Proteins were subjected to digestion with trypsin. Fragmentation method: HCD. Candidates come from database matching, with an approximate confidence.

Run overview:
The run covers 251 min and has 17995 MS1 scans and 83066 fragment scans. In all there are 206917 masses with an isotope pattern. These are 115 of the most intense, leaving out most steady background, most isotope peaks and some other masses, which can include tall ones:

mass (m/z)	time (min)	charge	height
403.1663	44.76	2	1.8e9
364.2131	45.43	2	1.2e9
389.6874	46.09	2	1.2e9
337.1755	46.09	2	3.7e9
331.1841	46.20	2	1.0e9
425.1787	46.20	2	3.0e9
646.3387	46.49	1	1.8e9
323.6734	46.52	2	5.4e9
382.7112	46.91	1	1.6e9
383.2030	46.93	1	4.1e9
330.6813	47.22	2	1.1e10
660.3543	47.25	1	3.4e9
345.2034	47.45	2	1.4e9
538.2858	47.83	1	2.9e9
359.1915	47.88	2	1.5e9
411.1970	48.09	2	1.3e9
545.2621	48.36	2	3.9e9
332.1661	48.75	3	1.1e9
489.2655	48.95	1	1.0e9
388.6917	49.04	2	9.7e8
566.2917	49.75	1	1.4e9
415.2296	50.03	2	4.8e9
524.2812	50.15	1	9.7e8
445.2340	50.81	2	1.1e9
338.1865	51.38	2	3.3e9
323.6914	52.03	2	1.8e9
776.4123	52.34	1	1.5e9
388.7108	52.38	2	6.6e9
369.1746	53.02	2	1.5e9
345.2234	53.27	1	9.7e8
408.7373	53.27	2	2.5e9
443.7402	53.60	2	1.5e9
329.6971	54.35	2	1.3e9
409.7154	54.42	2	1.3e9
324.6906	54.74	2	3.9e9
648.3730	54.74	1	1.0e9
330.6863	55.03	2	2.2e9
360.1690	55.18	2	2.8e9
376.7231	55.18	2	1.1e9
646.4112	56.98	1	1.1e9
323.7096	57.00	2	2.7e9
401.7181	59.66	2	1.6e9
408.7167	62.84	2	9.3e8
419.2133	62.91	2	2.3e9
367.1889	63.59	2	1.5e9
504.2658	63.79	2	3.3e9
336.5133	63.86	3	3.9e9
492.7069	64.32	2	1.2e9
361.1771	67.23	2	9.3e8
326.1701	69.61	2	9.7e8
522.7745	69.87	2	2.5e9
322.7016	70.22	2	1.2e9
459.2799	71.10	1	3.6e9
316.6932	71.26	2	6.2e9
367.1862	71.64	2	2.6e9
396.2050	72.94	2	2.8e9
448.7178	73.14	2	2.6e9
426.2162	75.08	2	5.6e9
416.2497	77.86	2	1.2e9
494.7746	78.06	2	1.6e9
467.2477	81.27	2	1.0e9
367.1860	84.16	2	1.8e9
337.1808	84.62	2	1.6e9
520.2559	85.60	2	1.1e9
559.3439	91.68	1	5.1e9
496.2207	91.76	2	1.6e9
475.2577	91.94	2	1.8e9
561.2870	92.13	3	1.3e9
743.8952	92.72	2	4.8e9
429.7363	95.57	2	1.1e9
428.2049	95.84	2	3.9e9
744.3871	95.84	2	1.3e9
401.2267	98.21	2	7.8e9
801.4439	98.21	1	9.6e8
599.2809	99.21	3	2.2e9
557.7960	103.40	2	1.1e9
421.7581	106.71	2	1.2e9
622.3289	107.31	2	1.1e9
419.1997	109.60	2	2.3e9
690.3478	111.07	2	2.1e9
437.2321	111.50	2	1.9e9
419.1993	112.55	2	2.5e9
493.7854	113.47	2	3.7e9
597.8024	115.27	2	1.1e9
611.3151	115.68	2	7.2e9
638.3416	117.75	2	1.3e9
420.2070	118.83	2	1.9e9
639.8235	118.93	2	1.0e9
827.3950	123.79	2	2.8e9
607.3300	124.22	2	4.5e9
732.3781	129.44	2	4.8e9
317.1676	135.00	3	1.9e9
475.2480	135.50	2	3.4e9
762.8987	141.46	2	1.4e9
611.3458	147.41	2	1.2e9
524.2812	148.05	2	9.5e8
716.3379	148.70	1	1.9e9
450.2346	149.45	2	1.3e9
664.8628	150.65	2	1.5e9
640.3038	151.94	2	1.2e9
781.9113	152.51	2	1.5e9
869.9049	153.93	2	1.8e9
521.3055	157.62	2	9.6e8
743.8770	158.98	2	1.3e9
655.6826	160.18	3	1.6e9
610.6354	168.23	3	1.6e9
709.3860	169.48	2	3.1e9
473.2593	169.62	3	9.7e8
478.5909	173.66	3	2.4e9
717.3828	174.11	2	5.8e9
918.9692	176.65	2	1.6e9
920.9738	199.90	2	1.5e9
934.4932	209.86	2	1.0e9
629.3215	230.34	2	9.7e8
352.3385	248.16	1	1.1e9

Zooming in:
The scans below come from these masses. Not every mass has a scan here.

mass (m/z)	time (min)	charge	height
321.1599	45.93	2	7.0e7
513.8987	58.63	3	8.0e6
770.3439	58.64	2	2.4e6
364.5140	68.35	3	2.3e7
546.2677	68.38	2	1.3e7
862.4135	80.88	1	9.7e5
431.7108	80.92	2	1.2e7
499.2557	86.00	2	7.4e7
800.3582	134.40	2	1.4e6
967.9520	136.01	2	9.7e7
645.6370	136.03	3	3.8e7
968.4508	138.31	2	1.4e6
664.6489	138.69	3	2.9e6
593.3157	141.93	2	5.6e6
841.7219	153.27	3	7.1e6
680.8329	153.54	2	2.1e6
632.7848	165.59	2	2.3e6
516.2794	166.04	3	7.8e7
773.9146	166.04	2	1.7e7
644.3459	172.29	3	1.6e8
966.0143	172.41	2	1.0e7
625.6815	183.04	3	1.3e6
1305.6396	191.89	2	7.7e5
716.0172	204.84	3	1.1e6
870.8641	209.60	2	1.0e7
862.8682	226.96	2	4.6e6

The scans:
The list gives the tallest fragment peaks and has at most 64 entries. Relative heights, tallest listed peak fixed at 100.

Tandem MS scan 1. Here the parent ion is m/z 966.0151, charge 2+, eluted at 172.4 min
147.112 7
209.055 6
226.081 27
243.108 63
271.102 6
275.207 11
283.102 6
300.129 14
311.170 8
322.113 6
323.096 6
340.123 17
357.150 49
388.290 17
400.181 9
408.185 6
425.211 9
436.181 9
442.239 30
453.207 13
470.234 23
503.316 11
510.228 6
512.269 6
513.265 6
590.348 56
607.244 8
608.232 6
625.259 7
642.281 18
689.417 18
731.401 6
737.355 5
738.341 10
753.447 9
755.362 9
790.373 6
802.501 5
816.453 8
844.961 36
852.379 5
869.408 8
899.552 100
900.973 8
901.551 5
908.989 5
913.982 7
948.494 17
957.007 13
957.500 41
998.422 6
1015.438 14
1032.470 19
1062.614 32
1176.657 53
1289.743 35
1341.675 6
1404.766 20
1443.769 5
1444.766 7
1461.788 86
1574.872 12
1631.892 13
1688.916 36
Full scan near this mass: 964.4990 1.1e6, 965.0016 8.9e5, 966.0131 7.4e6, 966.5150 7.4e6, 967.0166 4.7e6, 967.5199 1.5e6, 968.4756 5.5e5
Matched peaks: none
Leading candidate: unidentified

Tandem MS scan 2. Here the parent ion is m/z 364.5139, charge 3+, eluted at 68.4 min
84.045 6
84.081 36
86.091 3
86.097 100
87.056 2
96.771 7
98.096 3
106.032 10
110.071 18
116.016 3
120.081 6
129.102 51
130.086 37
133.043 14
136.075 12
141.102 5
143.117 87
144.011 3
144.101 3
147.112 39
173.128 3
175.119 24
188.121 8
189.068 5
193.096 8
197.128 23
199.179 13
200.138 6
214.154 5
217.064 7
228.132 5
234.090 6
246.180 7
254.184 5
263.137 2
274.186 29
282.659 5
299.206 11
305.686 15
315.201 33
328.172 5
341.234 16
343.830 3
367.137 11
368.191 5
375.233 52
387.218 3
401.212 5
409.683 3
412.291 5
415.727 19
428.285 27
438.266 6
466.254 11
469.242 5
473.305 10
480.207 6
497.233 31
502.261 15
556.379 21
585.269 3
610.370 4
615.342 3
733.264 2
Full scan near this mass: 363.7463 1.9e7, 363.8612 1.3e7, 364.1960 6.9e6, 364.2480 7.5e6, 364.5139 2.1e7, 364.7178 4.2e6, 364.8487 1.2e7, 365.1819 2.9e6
Matched peaks: y_1+ +K 147.112; y_2+ +V 246.180; y_4+ +NI 473.305; y_5+ +H 610.370; y_5++ 305.686; y_6++ +Y 387.218; y_7++ +G 415.727; y_8++ +T 466.254; b_6+ 733.264; b_6++ 367.137; y_1-H2O+ 129.102; y_1-NH3+ 130.086; a_1+ 133.043; a_2+ 234.090; imm K-NH3 84.081; imm L/I 86.097; imm N 87.056; imm H 110.071; imm Y 136.075
Leading candidate: C[Carbamidomethyl]TGYHNIVK 99%

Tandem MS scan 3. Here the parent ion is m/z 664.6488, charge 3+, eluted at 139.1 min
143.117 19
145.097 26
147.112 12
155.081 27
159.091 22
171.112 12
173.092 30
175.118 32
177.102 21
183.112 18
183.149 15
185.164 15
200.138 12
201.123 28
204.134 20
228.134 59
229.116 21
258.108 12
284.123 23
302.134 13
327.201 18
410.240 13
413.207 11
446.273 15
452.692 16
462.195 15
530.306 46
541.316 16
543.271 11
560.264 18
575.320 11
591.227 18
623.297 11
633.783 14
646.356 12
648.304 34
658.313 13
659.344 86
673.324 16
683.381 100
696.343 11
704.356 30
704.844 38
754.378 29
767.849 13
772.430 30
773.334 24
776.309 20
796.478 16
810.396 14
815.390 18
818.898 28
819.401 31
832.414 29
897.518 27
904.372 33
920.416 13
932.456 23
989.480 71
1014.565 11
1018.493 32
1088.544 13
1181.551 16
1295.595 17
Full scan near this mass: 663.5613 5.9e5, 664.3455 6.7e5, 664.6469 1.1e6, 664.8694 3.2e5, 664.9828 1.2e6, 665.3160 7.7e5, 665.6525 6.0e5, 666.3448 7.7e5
Matched peaks: y_1+ +R 175.118; y_5+ 530.306; y_6+ +E 659.344; y_7+ +I 772.430; y_8+ +C[Carbamidomethyl] 932.456; y_9+ +G 989.480; y_10+ +V 1088.544; b_3+ +[Carbamidomethyl]-FEQ 462.195; b_6+ +EGQ 776.309; b_7+ +Q 904.372; a_1+ 177.102; EGA internal 258.108
Leading candidate: [Carbamidomethyl]-FEQEGQQVGC[Carbamidomethyl]IEGANLR 55%; FE[Carbamidomethyl]QEGQQVGC[Carbamidomethyl]IEGANLR 15%
The doubt is over which residue is modified.

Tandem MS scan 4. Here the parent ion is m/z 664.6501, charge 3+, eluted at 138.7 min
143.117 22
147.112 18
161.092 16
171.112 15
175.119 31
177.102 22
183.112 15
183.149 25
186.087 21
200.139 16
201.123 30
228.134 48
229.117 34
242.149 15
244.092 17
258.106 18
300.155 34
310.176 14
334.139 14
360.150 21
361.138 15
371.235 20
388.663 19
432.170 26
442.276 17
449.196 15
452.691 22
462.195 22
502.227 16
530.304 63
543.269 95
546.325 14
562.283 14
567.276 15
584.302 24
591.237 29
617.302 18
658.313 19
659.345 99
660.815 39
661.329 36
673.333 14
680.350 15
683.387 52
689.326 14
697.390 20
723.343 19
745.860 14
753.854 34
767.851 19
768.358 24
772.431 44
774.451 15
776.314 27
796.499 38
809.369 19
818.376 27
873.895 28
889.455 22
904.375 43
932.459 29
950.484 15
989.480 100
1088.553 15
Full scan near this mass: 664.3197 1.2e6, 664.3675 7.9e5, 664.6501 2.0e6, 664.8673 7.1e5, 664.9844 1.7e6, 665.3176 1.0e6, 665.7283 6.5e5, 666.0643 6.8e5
Matched peaks: y_1+ +R 175.119; y_5+ 530.304; y_6+ +E 659.345; y_7+ +I 772.431; y_8+ +C[Carbamidomethyl] 932.459; y_9+ +G 989.480; y_10+ +V 1088.553; b_2+ +FE[Carbamidomethyl] 334.139; b_3+ +Q 462.195; b_4+ +E 591.237; b_6+ +GQ 776.314; b_7+ +Q 904.375; EGA internal 258.106; IEG internal 300.155
Leading candidate: FE[Carbamidomethyl]QEGQQVGC[Carbamidomethyl]IEGANLR 20%; [Carbamidomethyl]-FEQEGQQVGC[Carbamidomethyl]IEGANLR 15%
The doubt is over which residue is modified.

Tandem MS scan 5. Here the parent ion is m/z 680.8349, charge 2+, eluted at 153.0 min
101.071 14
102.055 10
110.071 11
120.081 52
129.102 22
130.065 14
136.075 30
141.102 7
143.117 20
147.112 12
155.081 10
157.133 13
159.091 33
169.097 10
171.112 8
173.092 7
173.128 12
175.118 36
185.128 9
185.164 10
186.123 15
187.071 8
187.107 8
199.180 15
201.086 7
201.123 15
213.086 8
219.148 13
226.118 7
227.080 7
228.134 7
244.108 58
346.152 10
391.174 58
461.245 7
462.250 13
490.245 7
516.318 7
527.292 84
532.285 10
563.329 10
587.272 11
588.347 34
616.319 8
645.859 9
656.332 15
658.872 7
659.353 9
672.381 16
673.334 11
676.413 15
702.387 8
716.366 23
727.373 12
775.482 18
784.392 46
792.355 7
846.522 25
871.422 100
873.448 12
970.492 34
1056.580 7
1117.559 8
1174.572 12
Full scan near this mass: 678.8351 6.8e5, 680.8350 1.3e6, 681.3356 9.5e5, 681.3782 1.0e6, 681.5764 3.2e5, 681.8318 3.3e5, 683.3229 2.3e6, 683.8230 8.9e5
Matched peaks: y_1+ +R 175.118; y_5+ 527.292; y_6+ +E 656.332; y_7+ +A 727.373; y_8+ +G 784.392; y_9+ +S 871.422; y_10+ +V 970.492; y_11+ +F 1117.559; y_12+ +G 1174.572; b_2+ +WG 244.108; b_3+ +F 391.174; b_4+ +V 490.245; a_4+ 462.250; VS-H2O internal 169.097; AE-CO internal 173.092; VS internal 187.107; AE internal 201.086; imm E 102.055; imm F 120.081; imm W 159.091
Leading candidate: WGFVSGAEPPSAR 99%

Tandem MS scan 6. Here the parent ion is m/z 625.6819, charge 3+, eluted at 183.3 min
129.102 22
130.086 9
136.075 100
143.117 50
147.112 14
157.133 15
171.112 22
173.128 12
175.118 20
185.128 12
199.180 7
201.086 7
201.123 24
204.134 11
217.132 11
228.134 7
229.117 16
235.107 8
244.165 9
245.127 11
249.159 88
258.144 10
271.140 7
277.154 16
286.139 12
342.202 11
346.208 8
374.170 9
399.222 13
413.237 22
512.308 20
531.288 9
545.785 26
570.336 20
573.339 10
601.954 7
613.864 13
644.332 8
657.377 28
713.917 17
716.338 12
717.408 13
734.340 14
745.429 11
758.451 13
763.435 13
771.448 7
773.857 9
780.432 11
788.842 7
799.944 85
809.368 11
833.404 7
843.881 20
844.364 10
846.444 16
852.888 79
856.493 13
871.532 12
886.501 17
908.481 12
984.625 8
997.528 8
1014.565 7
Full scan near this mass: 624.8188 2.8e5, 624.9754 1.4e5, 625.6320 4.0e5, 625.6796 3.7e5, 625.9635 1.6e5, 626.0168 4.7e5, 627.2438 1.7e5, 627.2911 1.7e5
Matched peaks: y_1+ +K 147.112; y_3+ +AQ 346.208; y_5+ +NI 573.339; y_6+ +K[Carbamidomethyl] 758.451; y_7+ +L 871.532; y_8+ +I 984.625; y_11++ +GGQ 613.864; y_12++ +S 657.377; y_13++ +L 713.917; y_14++ +D 771.448; y_15++ +G 799.944; y_16++ +L 856.493; b_2+ +YL 277.154; y_1-H2O+ 129.102; y_1-NH3+ 130.086; y_2-NH3+ 258.144; a_2+ 249.159; LGD internal 286.139; LGDL internal 399.222; imm Y 136.075
Leading candidate: YLGDLSGGQILK[Carbamidomethyl]NIAQK 90%

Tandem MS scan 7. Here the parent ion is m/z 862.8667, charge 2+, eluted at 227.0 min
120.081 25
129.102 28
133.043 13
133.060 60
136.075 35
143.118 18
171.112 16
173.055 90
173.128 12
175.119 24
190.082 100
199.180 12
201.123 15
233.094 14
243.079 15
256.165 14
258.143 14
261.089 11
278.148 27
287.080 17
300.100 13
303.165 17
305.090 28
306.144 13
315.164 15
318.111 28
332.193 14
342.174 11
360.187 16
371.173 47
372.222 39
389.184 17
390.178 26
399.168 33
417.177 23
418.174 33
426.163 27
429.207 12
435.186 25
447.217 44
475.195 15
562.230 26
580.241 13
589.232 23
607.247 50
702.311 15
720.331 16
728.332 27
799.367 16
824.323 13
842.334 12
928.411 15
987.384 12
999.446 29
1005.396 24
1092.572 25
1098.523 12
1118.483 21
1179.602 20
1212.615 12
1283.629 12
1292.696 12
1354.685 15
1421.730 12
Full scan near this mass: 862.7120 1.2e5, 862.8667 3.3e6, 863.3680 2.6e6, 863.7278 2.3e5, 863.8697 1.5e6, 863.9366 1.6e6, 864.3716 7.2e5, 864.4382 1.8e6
Matched peaks: y_1+ +N 133.060; y_2+ +G 190.082; y_3+ +L 303.165; y_4+ +G 360.187; y_5+ +S 447.217; y_6+ +C[Carbamidomethyl] 607.247; y_7+ +I 720.331; b_2+ +EM 261.089; b_3+ +G 318.111; b_4+ +V 417.177; b_5+ +Y 580.241; b_7+ +FD 842.334; b_8+ +Y 1005.396; b_9+ +I 1118.483; y_2-NH3+ 173.055; y_4-H2O+ 342.174; y_5-H2O+ 429.207; y_6-H2O+ 589.232; b_2-H2O+ 243.079; b_3-H2O+ 300.100; b_4-H2O+ 399.168; b_5-H2O+ 562.230; b_7-H2O+ 824.323; b_8-H2O+ 987.384; a_2+ 233.094; a_4+ 389.184; GL-CO internal 143.118; GL internal 171.112; SGL internal 258.143; C[Carbamidomethyl]SG-H2O internal 287.080; C[Carbamidomethyl]SG internal 305.090; SGLG internal 315.164; IC[Carbamidomethyl]SG internal 418.174; YFD internal 426.163; imm F 120.081; imm C(cam) 133.043; imm Y 136.075
Leading candidate: EMGVYFDYIC[Carbamidomethyl]SGLGN 99%

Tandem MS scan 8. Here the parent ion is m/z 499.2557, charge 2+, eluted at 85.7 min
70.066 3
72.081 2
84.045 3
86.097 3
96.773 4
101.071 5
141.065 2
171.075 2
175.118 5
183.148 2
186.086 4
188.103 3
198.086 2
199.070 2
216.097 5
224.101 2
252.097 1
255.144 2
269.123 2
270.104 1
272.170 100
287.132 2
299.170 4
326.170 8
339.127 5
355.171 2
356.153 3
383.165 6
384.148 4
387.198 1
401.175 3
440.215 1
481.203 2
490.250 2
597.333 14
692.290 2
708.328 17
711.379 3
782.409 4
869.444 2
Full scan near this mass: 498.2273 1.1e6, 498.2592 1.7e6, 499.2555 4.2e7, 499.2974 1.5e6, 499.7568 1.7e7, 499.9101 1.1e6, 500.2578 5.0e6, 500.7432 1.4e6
Matched peaks: y_1+ +R 175.118; y_2+ +P 272.170; y_3+ +D 387.198; y_5+ +PL 597.333; y_5++ 299.170; y_6+ +N 711.379; y_7+ +A 782.409; y_8+ +S 869.444; b_2+ +QS 216.097; b_3+ +A 287.132; b_4+ +N 401.175; y_2-NH3+ 255.144; b_2-H2O+ 198.086; b_2-NH3+ 199.070; b_3-H2O+ 269.123; b_3-NH3+ 270.104; b_4-H2O+ 383.165; b_4-NH3+ 384.148; b_5-NH3+ 481.203; b_7-H2O+ 708.328; a_1+ 101.071; a_2+ 188.103; precursor-H2O++ 490.250; AN internal 186.086; PLD internal 326.170; NPLD internal 440.215; imm P 70.066; imm Q-NH3 84.045; imm L/I 86.097
Leading candidate: QSANPLDPR 99%

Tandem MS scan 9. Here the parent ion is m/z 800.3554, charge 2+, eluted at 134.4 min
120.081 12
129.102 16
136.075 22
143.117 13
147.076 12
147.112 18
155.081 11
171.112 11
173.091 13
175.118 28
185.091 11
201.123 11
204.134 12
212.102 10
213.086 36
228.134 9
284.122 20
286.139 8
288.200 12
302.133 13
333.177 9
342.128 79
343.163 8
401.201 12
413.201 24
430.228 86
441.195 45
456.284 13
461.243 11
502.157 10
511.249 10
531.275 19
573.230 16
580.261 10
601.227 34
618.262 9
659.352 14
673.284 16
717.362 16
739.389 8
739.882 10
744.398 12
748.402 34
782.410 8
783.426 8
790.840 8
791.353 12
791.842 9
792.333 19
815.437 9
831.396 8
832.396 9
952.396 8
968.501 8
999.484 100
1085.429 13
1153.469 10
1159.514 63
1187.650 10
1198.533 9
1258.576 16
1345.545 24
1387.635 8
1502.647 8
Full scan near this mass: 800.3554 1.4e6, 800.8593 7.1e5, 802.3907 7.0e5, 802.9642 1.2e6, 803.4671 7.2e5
Matched peaks: y_1+ +K 147.112; y_3+ +GE 333.177; y_4+ +P 430.228; y_5+ +T 531.275; y_7+ +NW 831.396; y_9+ +PA 999.484; y_10+ +C[Carbamidomethyl] 1159.514; y_10++ 580.261; y_11+ +V 1258.576; y_12+ +E 1387.635; y_13+ +D 1502.647; b_2+ +PD 213.086; b_3+ +E 342.128; b_4+ +V 441.195; b_5+ +C[Carbamidomethyl] 601.227; y_1-H2O+ 129.102; y_4-NH3+ 413.201; a_2+ 185.091; a_5+ 573.230; precursor-H2O++ 791.353; precursor-NH3++ 791.842; PG internal 155.081; PGE internal 284.122
Leading candidate: PDEVC[Carbamidomethyl]PANWTPGEK 99%

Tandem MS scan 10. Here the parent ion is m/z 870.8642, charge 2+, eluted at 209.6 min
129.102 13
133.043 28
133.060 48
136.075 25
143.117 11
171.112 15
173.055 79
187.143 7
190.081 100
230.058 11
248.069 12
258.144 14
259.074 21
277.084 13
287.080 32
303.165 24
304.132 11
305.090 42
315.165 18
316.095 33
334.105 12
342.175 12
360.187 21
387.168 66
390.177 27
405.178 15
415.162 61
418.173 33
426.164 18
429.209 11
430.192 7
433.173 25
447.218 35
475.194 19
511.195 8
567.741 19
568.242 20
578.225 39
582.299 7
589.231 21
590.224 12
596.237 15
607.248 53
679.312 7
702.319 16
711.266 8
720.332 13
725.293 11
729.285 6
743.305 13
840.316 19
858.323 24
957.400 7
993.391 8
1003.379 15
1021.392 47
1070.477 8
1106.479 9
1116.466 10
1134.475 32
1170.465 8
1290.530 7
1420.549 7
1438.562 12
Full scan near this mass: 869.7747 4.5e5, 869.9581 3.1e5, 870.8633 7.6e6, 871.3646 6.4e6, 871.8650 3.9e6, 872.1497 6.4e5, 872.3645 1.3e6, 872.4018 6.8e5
Against scan 7, the neutral mass is about 15.99 Da heavier. Shared peaks include scan 7's y_1+, y_2+, y_3+, y_4+, y_5+, y_6+ and y_7+. Shifted by that mass: that scan's b_2+ to 277.084, b_3+ to 334.105, b_4+ to 433.173, b_5+ to 596.237, b_7+ to 858.323.
Matched peaks: y_1+ +N 133.060; y_2+ +G 190.081; y_3+ +L 303.165; y_4+ +G 360.187; y_5+ +S 447.218; y_6+ +C[Carbamidomethyl] 607.248; y_7+ +I 720.332; b_2+ +EM[Oxidation] 277.084; b_3+ +G 334.105; b_4+ +V 433.173; b_5+ +Y 596.237; b_6+ +F 743.305; b_7+ +D 858.323; b_8+ +Y 1021.392; b_9+ +I 1134.475; b_12+ +C[Carbamidomethyl]SG 1438.562; y_2-NH3+ 173.055; y_4-H2O+ 342.175; y_5-H2O+ 429.209; y_5-NH3+ 430.192; y_6-H2O+ 589.231; y_6-NH3+ 590.224; y_7-H2O+ 702.319; y_11-H2O+ 1290.530; b_2-H2O+ 259.074; b_3-H2O+ 316.095; b_4-H2O+ 415.162; b_5-H2O+ 578.225; b_6-H2O+ 725.293; b_7-H2O+ 840.316; b_8-CH4SO+ 957.400; b_8-H2O+ 1003.379; b_9-CH4SO+ 1070.477; b_9-H2O+ 1116.466; b_12-H2O+ 1420.549; a_4+ 405.178; a_5+ 568.242; a_8+ 993.391; a_9+ 1106.479; GL-CO internal 143.117; GL internal 171.112; C[Carbamidomethyl]S-H2O internal 230.058; C[Carbamidomethyl]S internal 248.069; SGL internal 258.144; C[Carbamidomethyl]SG-H2O internal 287.080; M[Oxidation]GV internal 304.132; C[Carbamidomethyl]SG internal 305.090; SGLG internal 315.165; IC[Carbamidomethyl]SG internal 418.173; YFD internal 426.164; imm C(cam) 133.043; imm Y 136.075
Leading candidate: EM[Oxidation]GVYFDYIC[Carbamidomethyl]SGLGN 99%

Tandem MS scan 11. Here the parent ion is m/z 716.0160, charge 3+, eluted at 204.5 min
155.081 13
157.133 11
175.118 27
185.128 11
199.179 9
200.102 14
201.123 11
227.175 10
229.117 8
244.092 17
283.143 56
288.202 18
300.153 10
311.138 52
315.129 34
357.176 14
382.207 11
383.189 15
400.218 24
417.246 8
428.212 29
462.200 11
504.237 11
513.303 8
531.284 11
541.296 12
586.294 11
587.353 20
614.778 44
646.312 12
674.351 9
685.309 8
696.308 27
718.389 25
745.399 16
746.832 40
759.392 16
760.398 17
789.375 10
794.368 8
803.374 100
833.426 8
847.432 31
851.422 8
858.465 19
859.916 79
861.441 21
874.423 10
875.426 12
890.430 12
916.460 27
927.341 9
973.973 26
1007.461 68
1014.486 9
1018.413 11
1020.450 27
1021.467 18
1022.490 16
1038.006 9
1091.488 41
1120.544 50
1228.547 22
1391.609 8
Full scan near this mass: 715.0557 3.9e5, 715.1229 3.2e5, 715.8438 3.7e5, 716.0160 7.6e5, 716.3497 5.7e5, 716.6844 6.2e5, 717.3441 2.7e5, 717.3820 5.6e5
Matched peaks: y_1+ +R 175.118; y_2+ +L 288.202; y_6+ 745.399; y_8+ +C[Carbamidomethyl]D 1020.450; y_9+ +A 1091.488; y_10+ +H 1228.547; y_10++ 614.778; y_11+ +Y 1391.609; y_11++ 696.308; y_12++ +T 746.832; y_13++ +L 803.374; y_14++ +I 859.916; y_15++ +L 916.460; y_16++ +D 973.973; y_18++ +GA 1038.006; b_3+ +AGA 200.102; b_4+ +D 315.129; b_5+ +L 428.212; b_6+ +I 541.296; y_4-NH3+ 586.294; y_13-H2O++ 794.368; a_5+ 400.218; a_6+ 513.303; LI-CO internal 199.179; DL-CO internal 201.123; LI internal 227.175; DL internal 229.117; GAD internal 244.092; ADL internal 300.153; GADL internal 357.176
Leading candidate: AGADLILTYHAC[Carbamidomethyl]DAAEWLR 95%

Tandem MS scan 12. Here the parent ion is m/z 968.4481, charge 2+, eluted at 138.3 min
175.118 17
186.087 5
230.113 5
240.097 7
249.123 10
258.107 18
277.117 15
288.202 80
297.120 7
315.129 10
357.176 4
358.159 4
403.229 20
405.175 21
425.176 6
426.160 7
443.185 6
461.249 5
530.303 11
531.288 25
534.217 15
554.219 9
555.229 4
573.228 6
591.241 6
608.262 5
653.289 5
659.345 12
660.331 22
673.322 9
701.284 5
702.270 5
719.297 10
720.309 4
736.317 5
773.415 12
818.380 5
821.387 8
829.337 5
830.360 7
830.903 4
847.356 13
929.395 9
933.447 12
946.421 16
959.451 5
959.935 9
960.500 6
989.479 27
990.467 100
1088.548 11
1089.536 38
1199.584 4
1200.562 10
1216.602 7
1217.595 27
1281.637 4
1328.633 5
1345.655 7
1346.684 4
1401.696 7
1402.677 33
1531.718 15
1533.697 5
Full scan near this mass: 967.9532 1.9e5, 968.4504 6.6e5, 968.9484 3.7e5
Matched peaks: y_1+ +R 175.118; y_2+ +L 288.202; y_3+ +N[Deamidated] 403.229; y_5+ +GA 531.288; y_6+ +E 660.331; y_7+ +I 773.415; y_8+ +C[Carbamidomethyl] 933.447; y_9+ +G 990.467; y_10+ +V 1089.536; y_11+ +Q 1217.595; y_12+ +Q 1345.655; y_12++ 673.322; y_13+ +G 1402.677; y_14+ +E 1531.718; b_2+ +FE 277.117; b_3+ +Q 405.175; b_4+ +E 534.217; b_5+ +G 591.241; b_6+ +Q 719.297; b_7+ +Q 847.356; b_8+ +V 946.421; y_11-H2O+ 1199.584; y_11-NH3+ 1200.562; y_12-NH3+ 1328.633; y_15-H2O++ 821.387; b_5-H2O+ 573.228; b_6-H2O+ 701.284; b_6-NH3+ 702.270; b_7-H2O+ 829.337; b_8-NH3+ 929.395; a_2+ 249.123; precursor-H2O++ 959.451; precursor-NH3++ 959.935; GQ internal 186.087; EQ-CO internal 230.113; EQ-H2O internal 240.097; EQ internal 258.107; QEG-H2O internal 297.120; QEG internal 315.129; GAN[Deamidated]L internal 357.176; QEGQ internal 443.185
Leading candidate: FEQEGQQVGC[Carbamidomethyl]IEGAN[Deamidated]LR 99%

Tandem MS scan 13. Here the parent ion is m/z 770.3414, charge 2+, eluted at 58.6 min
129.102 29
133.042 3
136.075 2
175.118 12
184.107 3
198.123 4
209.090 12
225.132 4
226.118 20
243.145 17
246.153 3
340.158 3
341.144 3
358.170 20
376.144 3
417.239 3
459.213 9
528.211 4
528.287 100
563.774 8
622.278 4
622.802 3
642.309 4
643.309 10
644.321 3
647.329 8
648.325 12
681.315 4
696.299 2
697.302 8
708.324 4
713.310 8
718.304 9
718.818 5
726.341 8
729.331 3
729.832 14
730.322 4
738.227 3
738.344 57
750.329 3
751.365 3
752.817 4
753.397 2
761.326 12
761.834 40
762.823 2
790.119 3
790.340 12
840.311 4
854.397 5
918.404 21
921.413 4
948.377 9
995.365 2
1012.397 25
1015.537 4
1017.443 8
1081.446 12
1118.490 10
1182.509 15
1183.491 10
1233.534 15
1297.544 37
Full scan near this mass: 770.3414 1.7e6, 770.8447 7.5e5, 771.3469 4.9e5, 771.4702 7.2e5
Matched peaks: y_1+ +R 175.118; y_2+ +A 246.153; y_5+ +PAN 528.287; y_6+ +D 643.309; y_7+ +M[Oxidation] 790.340; y_8+ +Q 918.404; y_9+ +Y 1081.446; y_10+ +T 1182.509; y_11+ +D 1297.544; y_12++ +K 713.310; b_2+ +NK 243.145; b_3+ +D 358.170; b_4+ +T 459.213; b_5+ +Y 622.278; b_6+ +Q 750.329; b_8+ +M[Oxidation]D 1012.397; y_11-CH4SO+ 1233.534; b_2-H2O+ 225.132; b_2-NH3+ 226.118; b_3-H2O+ 340.158; b_3-NH3+ 341.144; b_8-NH3+ 995.365; precursor-CH4SO++ 738.344; precursor-H2O++ 761.326; precursor-NH3++ 761.834; imm Y 136.075
Leading candidate: NKDTYQM[Oxidation]DPANAR 99%

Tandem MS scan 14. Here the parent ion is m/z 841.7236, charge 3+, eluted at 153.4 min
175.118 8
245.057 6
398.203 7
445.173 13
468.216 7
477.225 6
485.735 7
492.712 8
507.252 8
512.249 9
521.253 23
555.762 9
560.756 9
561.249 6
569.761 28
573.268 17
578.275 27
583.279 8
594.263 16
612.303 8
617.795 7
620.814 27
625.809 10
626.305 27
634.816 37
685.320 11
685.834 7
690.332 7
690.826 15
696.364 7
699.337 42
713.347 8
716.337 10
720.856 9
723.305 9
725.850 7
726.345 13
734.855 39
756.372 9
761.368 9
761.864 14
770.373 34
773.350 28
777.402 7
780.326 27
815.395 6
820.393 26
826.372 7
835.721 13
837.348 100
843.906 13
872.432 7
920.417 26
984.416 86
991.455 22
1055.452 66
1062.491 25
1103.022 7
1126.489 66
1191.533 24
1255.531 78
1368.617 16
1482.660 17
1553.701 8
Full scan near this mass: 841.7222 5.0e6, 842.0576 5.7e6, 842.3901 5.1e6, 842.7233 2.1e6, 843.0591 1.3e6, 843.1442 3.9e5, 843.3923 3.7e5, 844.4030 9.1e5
Matched peaks: y_1+ +R 175.118; y_5+ 578.275; y_11+ 1126.489; y_12+ +E 1255.531; y_13+ +L 1368.617; y_14+ +N 1482.660; y_15+ +A 1553.701; b_9++ 485.735; b_10++ +A 521.253; b_12++ +NL 634.816; b_13++ +E 699.337; y_5-NH3+ 561.249; b_9-NH3++ 477.225; b_10-H2O++ 512.249; b_11-NH3++ 569.761; b_12-H2O++ 625.809; b_12-NH3++ 626.305; b_13-H2O++ 690.332; b_13-NH3++ 690.826; precursor-H2O+++ 835.721
Leading candidate: MD[Dehydrated]LSKPSTQANLESAFGGESMANR 10%; MDLSKPST[Dehydrated]QANLESAFGGESMANR 10%; MDLS[Dehydrated]KPSTQANLESAFGGESMANR 5%; MDLSKPS[Dehydrated]TQANLESAFGGESMANR 5%
The doubt is over which residue is modified.

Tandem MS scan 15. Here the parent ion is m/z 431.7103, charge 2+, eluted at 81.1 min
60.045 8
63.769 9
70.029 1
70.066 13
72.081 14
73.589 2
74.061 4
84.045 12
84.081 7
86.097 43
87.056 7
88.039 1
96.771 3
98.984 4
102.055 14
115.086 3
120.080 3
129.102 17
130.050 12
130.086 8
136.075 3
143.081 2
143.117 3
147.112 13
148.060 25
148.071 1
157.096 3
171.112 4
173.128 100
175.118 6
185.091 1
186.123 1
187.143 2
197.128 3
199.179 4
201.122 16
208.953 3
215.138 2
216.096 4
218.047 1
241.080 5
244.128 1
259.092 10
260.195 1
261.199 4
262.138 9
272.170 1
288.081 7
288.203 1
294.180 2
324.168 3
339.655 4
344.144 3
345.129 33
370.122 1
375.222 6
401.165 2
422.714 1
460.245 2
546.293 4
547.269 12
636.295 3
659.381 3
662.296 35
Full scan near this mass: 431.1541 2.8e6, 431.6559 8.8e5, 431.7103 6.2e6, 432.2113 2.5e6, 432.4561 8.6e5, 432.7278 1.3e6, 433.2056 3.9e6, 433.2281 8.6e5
Matched peaks: y_1+ +K 147.112; y_2+ +D 262.138; y_3+ +L 375.222; y_5+ +GD 547.269; y_6+ +D 662.296; b_2+ +SL 201.122; y_1-H2O+ 129.102; y_1-NH3+ 130.086; y_2-H2O+ 244.128; a_1+ 60.045; a_2+ 173.128; DGD internal 288.081; DLD internal 344.144; LDGD internal 401.165; imm K-NH3 84.081; imm L/I 86.097; imm D 88.039
Leading candidate: SLDGDLDK 99%

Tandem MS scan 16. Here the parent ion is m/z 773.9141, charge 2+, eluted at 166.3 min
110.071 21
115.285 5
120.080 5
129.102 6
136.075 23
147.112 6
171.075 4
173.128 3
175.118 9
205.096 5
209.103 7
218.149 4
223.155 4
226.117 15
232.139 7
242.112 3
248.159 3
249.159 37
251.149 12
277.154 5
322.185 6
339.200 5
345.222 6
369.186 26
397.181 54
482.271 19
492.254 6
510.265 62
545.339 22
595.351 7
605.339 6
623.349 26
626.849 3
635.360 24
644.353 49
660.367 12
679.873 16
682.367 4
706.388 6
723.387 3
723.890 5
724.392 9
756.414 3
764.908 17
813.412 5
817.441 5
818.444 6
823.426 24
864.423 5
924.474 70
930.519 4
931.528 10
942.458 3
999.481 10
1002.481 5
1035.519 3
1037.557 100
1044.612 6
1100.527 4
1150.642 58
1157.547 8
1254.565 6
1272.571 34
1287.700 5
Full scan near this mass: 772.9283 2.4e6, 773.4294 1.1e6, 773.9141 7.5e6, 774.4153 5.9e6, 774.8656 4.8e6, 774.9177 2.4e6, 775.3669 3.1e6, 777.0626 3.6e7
Matched peaks: y_1+ +K 147.112; y_5+ 545.339; y_6+ +D 660.367; y_7+ +Y 823.426; y_8+ +T 924.474; y_9+ +L 1037.557; y_10+ +L 1150.642; y_11+ +H 1287.700; y_11++ 644.353; y_12++ +A 679.873; y_13++ +S 723.387; b_4+ 397.181; b_5+ +L 510.265; b_6+ +L 623.349; b_7+ +T 724.392; b_9+ +YD 1002.481; y_1-H2O+ 129.102; b_2-H2O+ 171.075; b_3-H2O+ 242.112; b_5-H2O+ 492.254; b_6-H2O+ 605.339; b_7-H2O+ 706.388; a_5+ 482.271; precursor-H2O++ 764.908; AH internal 209.103; imm H 110.071; imm Y 136.075; y_13++ isotope 723.890
Leading candidate: TSAHLLTYDS[Formyl]ILGK 85%

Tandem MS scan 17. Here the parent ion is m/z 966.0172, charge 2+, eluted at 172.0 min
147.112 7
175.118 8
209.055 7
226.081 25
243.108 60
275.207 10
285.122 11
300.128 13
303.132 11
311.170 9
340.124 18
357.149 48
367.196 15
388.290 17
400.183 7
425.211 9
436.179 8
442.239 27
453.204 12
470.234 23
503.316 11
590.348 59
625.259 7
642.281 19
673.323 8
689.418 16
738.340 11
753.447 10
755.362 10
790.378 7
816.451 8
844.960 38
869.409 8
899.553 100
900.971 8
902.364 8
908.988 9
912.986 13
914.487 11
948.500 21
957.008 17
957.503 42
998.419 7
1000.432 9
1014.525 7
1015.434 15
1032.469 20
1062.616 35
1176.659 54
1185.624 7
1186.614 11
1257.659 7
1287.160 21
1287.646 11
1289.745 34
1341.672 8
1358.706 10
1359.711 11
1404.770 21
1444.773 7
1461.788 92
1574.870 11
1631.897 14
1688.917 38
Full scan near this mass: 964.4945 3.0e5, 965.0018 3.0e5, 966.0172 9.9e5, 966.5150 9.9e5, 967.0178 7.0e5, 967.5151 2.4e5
Matched peaks: none
Leading candidate: no reliable match

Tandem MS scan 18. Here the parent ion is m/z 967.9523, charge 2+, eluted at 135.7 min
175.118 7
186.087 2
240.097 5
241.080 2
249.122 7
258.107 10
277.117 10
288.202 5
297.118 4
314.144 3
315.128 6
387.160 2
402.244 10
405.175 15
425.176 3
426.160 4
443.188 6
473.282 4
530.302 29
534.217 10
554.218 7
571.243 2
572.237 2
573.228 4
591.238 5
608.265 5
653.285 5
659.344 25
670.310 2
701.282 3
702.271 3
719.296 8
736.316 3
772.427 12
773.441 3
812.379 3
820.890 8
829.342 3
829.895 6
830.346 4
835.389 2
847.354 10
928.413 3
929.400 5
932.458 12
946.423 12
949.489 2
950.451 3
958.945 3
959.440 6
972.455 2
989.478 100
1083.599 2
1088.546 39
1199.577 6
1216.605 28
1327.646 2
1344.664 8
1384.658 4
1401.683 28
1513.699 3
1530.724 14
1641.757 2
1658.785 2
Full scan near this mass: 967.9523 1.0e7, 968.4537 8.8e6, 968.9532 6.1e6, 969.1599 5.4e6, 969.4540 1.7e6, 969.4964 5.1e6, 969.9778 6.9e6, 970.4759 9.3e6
Compared with scan 12, this peptide measures about 0.99 Da lighter. Shared peaks include that scan's b_3+, b_4+, b_5+, b_6+, b_7+, b_8+, y_1+ and y_2+. Shifted by that mass: that scan's y_3+ to 402.244, y_5+ to 530.302, y_6+ to 659.344, y_7+ to 772.427, y_8+ to 932.458.
Matched peaks: y_1+ +R 175.118; y_2+ +L 288.202; y_3+ +N 402.244; y_4+ +A 473.282; y_5+ +G 530.302; y_6+ +E 659.344; y_7+ +I 772.427; y_8+ +C[Carbamidomethyl] 932.458; y_9+ +G 989.478; y_10+ +V 1088.546; y_11+ +Q 1216.605; y_12+ +Q 1344.664; y_13+ +G 1401.683; y_14+ +E 1530.724; y_15+ +Q 1658.785; y_15++ 829.895; b_2+ +FE 277.117; b_3+ +Q 405.175; b_4+ +E 534.217; b_5+ +G 591.238; b_6+ +Q 719.296; b_7+ +Q 847.354; b_8+ +V 946.423; y_9-NH3+ 972.455; y_11-NH3+ 1199.577; y_12-NH3+ 1327.646; y_13-NH3+ 1384.658; y_14-NH3+ 1513.699; y_15-NH3+ 1641.757; y_15-H2O++ 820.890; b_5-H2O+ 573.228; b_6-H2O+ 701.282; b_6-NH3+ 702.271; b_7-H2O+ 829.342; b_8-H2O+ 928.413; b_8-NH3+ 929.400; a_2+ 249.122; precursor-H2O++ 958.945; precursor-NH3++ 959.440; GQ internal 186.087; EQ-H2O internal 240.097; EQ internal 258.107; QEG-H2O internal 297.118; GQQ internal 314.144; QEG internal 315.128; QEGQ internal 443.188
Leading candidate: FEQEGQQVGC[Carbamidomethyl]IEGANLR 99%

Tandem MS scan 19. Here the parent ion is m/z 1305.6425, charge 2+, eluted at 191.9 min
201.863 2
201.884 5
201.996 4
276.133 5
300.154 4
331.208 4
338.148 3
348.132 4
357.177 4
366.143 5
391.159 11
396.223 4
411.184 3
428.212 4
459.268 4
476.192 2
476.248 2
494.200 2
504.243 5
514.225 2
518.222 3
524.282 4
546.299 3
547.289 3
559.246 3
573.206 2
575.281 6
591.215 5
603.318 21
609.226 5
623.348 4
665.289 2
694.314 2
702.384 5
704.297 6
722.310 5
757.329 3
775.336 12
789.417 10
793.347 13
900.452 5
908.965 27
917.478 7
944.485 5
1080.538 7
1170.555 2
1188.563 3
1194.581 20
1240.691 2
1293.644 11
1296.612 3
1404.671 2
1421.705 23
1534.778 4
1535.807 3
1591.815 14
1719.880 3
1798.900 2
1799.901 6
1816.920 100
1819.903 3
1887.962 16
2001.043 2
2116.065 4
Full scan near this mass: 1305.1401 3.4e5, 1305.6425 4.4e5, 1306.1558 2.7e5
Matched peaks: y_3+ +GVR 331.208; y_5+ +GA 459.268; y_6+ +S 546.299; y_7+ +G 603.318; y_8+ +V 702.384; y_9+ +S 789.417; y_10+ +Q 917.478; y_11+ +Y 1080.538; y_12+ +N 1194.581; y_13+ +V 1293.644; y_10-NH3+ 900.452
Leading candidate: WFQELQPEGVTVNYQSVGSGAGVR with an M+2 precursor 90%

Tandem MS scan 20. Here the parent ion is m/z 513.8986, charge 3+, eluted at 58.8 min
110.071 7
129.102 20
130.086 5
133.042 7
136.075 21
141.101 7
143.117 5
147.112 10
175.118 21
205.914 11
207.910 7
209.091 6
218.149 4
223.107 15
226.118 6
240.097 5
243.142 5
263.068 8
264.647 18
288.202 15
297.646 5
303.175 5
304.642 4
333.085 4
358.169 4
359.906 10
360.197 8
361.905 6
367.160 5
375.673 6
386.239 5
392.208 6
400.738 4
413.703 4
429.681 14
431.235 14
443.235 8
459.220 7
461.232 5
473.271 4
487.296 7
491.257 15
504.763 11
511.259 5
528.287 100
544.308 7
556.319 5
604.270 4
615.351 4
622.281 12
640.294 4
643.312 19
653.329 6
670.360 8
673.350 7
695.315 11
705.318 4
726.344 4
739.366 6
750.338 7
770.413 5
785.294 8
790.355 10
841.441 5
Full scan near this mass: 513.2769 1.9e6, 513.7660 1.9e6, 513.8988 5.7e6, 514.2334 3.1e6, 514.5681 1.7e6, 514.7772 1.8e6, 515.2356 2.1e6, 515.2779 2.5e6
Same neutral mass as scan 13, in a different charge state and at about the same time. Shared peaks include that scan's b_3+, b_4+, b_5+, b_6+, y_1+, y_5+, y_6+ and y_7+.
Matched peaks: y_1+ +R 175.118; y_3+ +NA 360.197; y_4+ +A 431.235; y_5+ +P 528.287; y_5++ 264.647; y_6+ +D 643.312; y_7+ +M[Oxidation] 790.355; b_2+ +NK 243.142; b_3+ +D 358.169; b_4+ +T 459.220; b_5+ +Y 622.281; b_6+ +Q 750.338; b_6++ 375.673; y_5-NH3+ 511.259; y_7-CH4SO+ 726.344; b_2-NH3+ 226.118; b_5-H2O+ 604.270; b_6-NH3++ 367.160; M[Oxidation]D internal 263.068; imm Y 136.075
Leading candidate: NKDTYQM[Oxidation]DPANAR 99%

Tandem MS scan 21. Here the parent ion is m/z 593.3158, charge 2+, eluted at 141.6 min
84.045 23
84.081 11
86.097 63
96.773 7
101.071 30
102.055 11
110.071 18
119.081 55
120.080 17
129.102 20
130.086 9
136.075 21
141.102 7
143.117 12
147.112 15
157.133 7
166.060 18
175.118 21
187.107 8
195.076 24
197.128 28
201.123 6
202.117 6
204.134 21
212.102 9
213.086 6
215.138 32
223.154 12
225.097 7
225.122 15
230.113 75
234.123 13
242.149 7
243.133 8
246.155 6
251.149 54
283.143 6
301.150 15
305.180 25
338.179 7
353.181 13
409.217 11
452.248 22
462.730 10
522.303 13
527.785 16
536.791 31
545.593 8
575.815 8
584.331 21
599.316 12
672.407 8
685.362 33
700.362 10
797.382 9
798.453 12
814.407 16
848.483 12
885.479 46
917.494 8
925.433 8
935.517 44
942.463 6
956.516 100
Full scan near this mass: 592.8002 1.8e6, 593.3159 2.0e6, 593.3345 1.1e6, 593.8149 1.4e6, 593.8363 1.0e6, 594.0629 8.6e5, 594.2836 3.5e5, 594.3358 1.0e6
Matched peaks: y_1+ +R 175.118; y_2+ +A 246.155; y_3+ +Y 409.217; y_4+ +L 522.303; y_5+ +Y 685.362; y_6+ +L 798.453; y_7+ +S 885.479; y_8+ +A 956.516; b_2+ +TQ 230.113; b_3+ +A 301.150; b_2-H2O+ 212.102; b_2-NH3+ 213.086; b_3-H2O+ 283.143; a_2+ 202.117; imm Q-NH3 84.045; imm L/I 86.097; imm Q 101.071; imm Y 136.075
Leading candidate: TQASLYLYAR 99%

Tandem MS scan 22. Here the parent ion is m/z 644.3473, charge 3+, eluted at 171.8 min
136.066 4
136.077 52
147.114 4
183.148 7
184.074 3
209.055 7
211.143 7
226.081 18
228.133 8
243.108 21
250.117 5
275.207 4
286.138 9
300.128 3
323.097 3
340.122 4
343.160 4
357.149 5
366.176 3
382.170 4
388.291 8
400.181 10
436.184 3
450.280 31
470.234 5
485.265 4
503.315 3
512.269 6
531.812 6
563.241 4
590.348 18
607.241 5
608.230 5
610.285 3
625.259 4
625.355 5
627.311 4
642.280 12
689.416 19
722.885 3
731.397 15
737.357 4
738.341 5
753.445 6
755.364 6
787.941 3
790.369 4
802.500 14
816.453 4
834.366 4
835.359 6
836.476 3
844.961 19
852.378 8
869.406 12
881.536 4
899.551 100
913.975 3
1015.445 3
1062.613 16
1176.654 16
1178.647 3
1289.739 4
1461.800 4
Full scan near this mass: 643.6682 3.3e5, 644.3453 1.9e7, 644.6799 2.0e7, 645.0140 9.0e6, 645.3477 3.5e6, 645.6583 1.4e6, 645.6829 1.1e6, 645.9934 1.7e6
Matched peaks: none
Leading candidate: unassigned

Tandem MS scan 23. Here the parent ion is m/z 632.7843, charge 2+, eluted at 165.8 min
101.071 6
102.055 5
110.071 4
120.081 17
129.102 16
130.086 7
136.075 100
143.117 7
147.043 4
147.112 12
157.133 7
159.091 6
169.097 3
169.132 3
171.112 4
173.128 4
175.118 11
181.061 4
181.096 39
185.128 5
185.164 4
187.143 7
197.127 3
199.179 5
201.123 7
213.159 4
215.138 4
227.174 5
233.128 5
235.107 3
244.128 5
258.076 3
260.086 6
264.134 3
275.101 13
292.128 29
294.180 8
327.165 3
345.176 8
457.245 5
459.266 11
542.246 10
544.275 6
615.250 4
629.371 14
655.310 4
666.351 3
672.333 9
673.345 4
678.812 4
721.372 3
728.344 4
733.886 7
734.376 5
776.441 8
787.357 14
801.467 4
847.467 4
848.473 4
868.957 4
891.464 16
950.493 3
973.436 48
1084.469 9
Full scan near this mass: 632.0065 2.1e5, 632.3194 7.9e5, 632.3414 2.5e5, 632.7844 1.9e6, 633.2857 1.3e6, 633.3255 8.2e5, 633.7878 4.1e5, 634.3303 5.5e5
Matched peaks: y_1+ +K 147.112; y_2+ +F 294.180; y_3+ +Y 457.245; y_4+ +S 544.275; y_5+ +Q 672.333; y_6+ +D 787.357; y_7+ +W 973.436; b_2+ +YQ 292.128; y_1-H2O+ 129.102; y_1-NH3+ 130.086; y_5-NH3+ 655.310; y_8-NH3+ 1084.469; y_8-H2O++ 542.246; b_2-NH3+ 275.101; a_2+ 264.134; imm Q 101.071; imm F 120.081; imm Y 136.075; imm W 159.091
Leading candidate: YQWDQSYFK 99%

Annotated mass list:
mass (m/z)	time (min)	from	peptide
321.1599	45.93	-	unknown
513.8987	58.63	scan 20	NKDTYQM[Oxidation]DPANAR
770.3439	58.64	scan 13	NKDTYQM[Oxidation]DPANAR
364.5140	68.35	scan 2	C[Carbamidomethyl]TGYHNIVK
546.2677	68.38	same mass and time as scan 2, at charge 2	C[Carbamidomethyl]TGYHNIVK
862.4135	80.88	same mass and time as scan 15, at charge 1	SLDGDLDK
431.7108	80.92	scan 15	SLDGDLDK
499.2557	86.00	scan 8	QSANPLDPR
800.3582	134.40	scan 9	PDEVC[Carbamidomethyl]PANWTPGEK
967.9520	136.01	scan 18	FEQEGQQVGC[Carbamidomethyl]IEGANLR
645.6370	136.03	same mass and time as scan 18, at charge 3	FEQEGQQVGC[Carbamidomethyl]IEGANLR
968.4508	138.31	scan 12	FEQEGQQVGC[Carbamidomethyl]IEGAN[Deamidated]LR
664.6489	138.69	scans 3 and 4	[Carbamidomethyl]-FEQEGQQVGC[Carbamidomethyl]IEGANLR (uncertain)
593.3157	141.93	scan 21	TQASLYLYAR
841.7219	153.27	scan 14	MD[Dehydrated]LSKPSTQANLESAFGGESMANR (only a guess)
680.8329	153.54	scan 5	WGFVSGAEPPSAR
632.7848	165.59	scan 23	YQWDQSYFK
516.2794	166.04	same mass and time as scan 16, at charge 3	TSAHLLTYDS[Formyl]ILGK
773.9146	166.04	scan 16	TSAHLLTYDS[Formyl]ILGK
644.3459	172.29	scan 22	unknown
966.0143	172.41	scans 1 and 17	unknown
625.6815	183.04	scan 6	YLGDLSGGQILK[Carbamidomethyl]NIAQK
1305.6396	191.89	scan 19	WFQELQPEGVTVNYQSVGSGAGVR with an M+2 precursor
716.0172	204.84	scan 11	AGADLILTYHAC[Carbamidomethyl]DAAEWLR
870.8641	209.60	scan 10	EM[Oxidation]GVYFDYIC[Carbamidomethyl]SGLGN
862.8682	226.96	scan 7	EMGVYFDYIC[Carbamidomethyl]SGLGN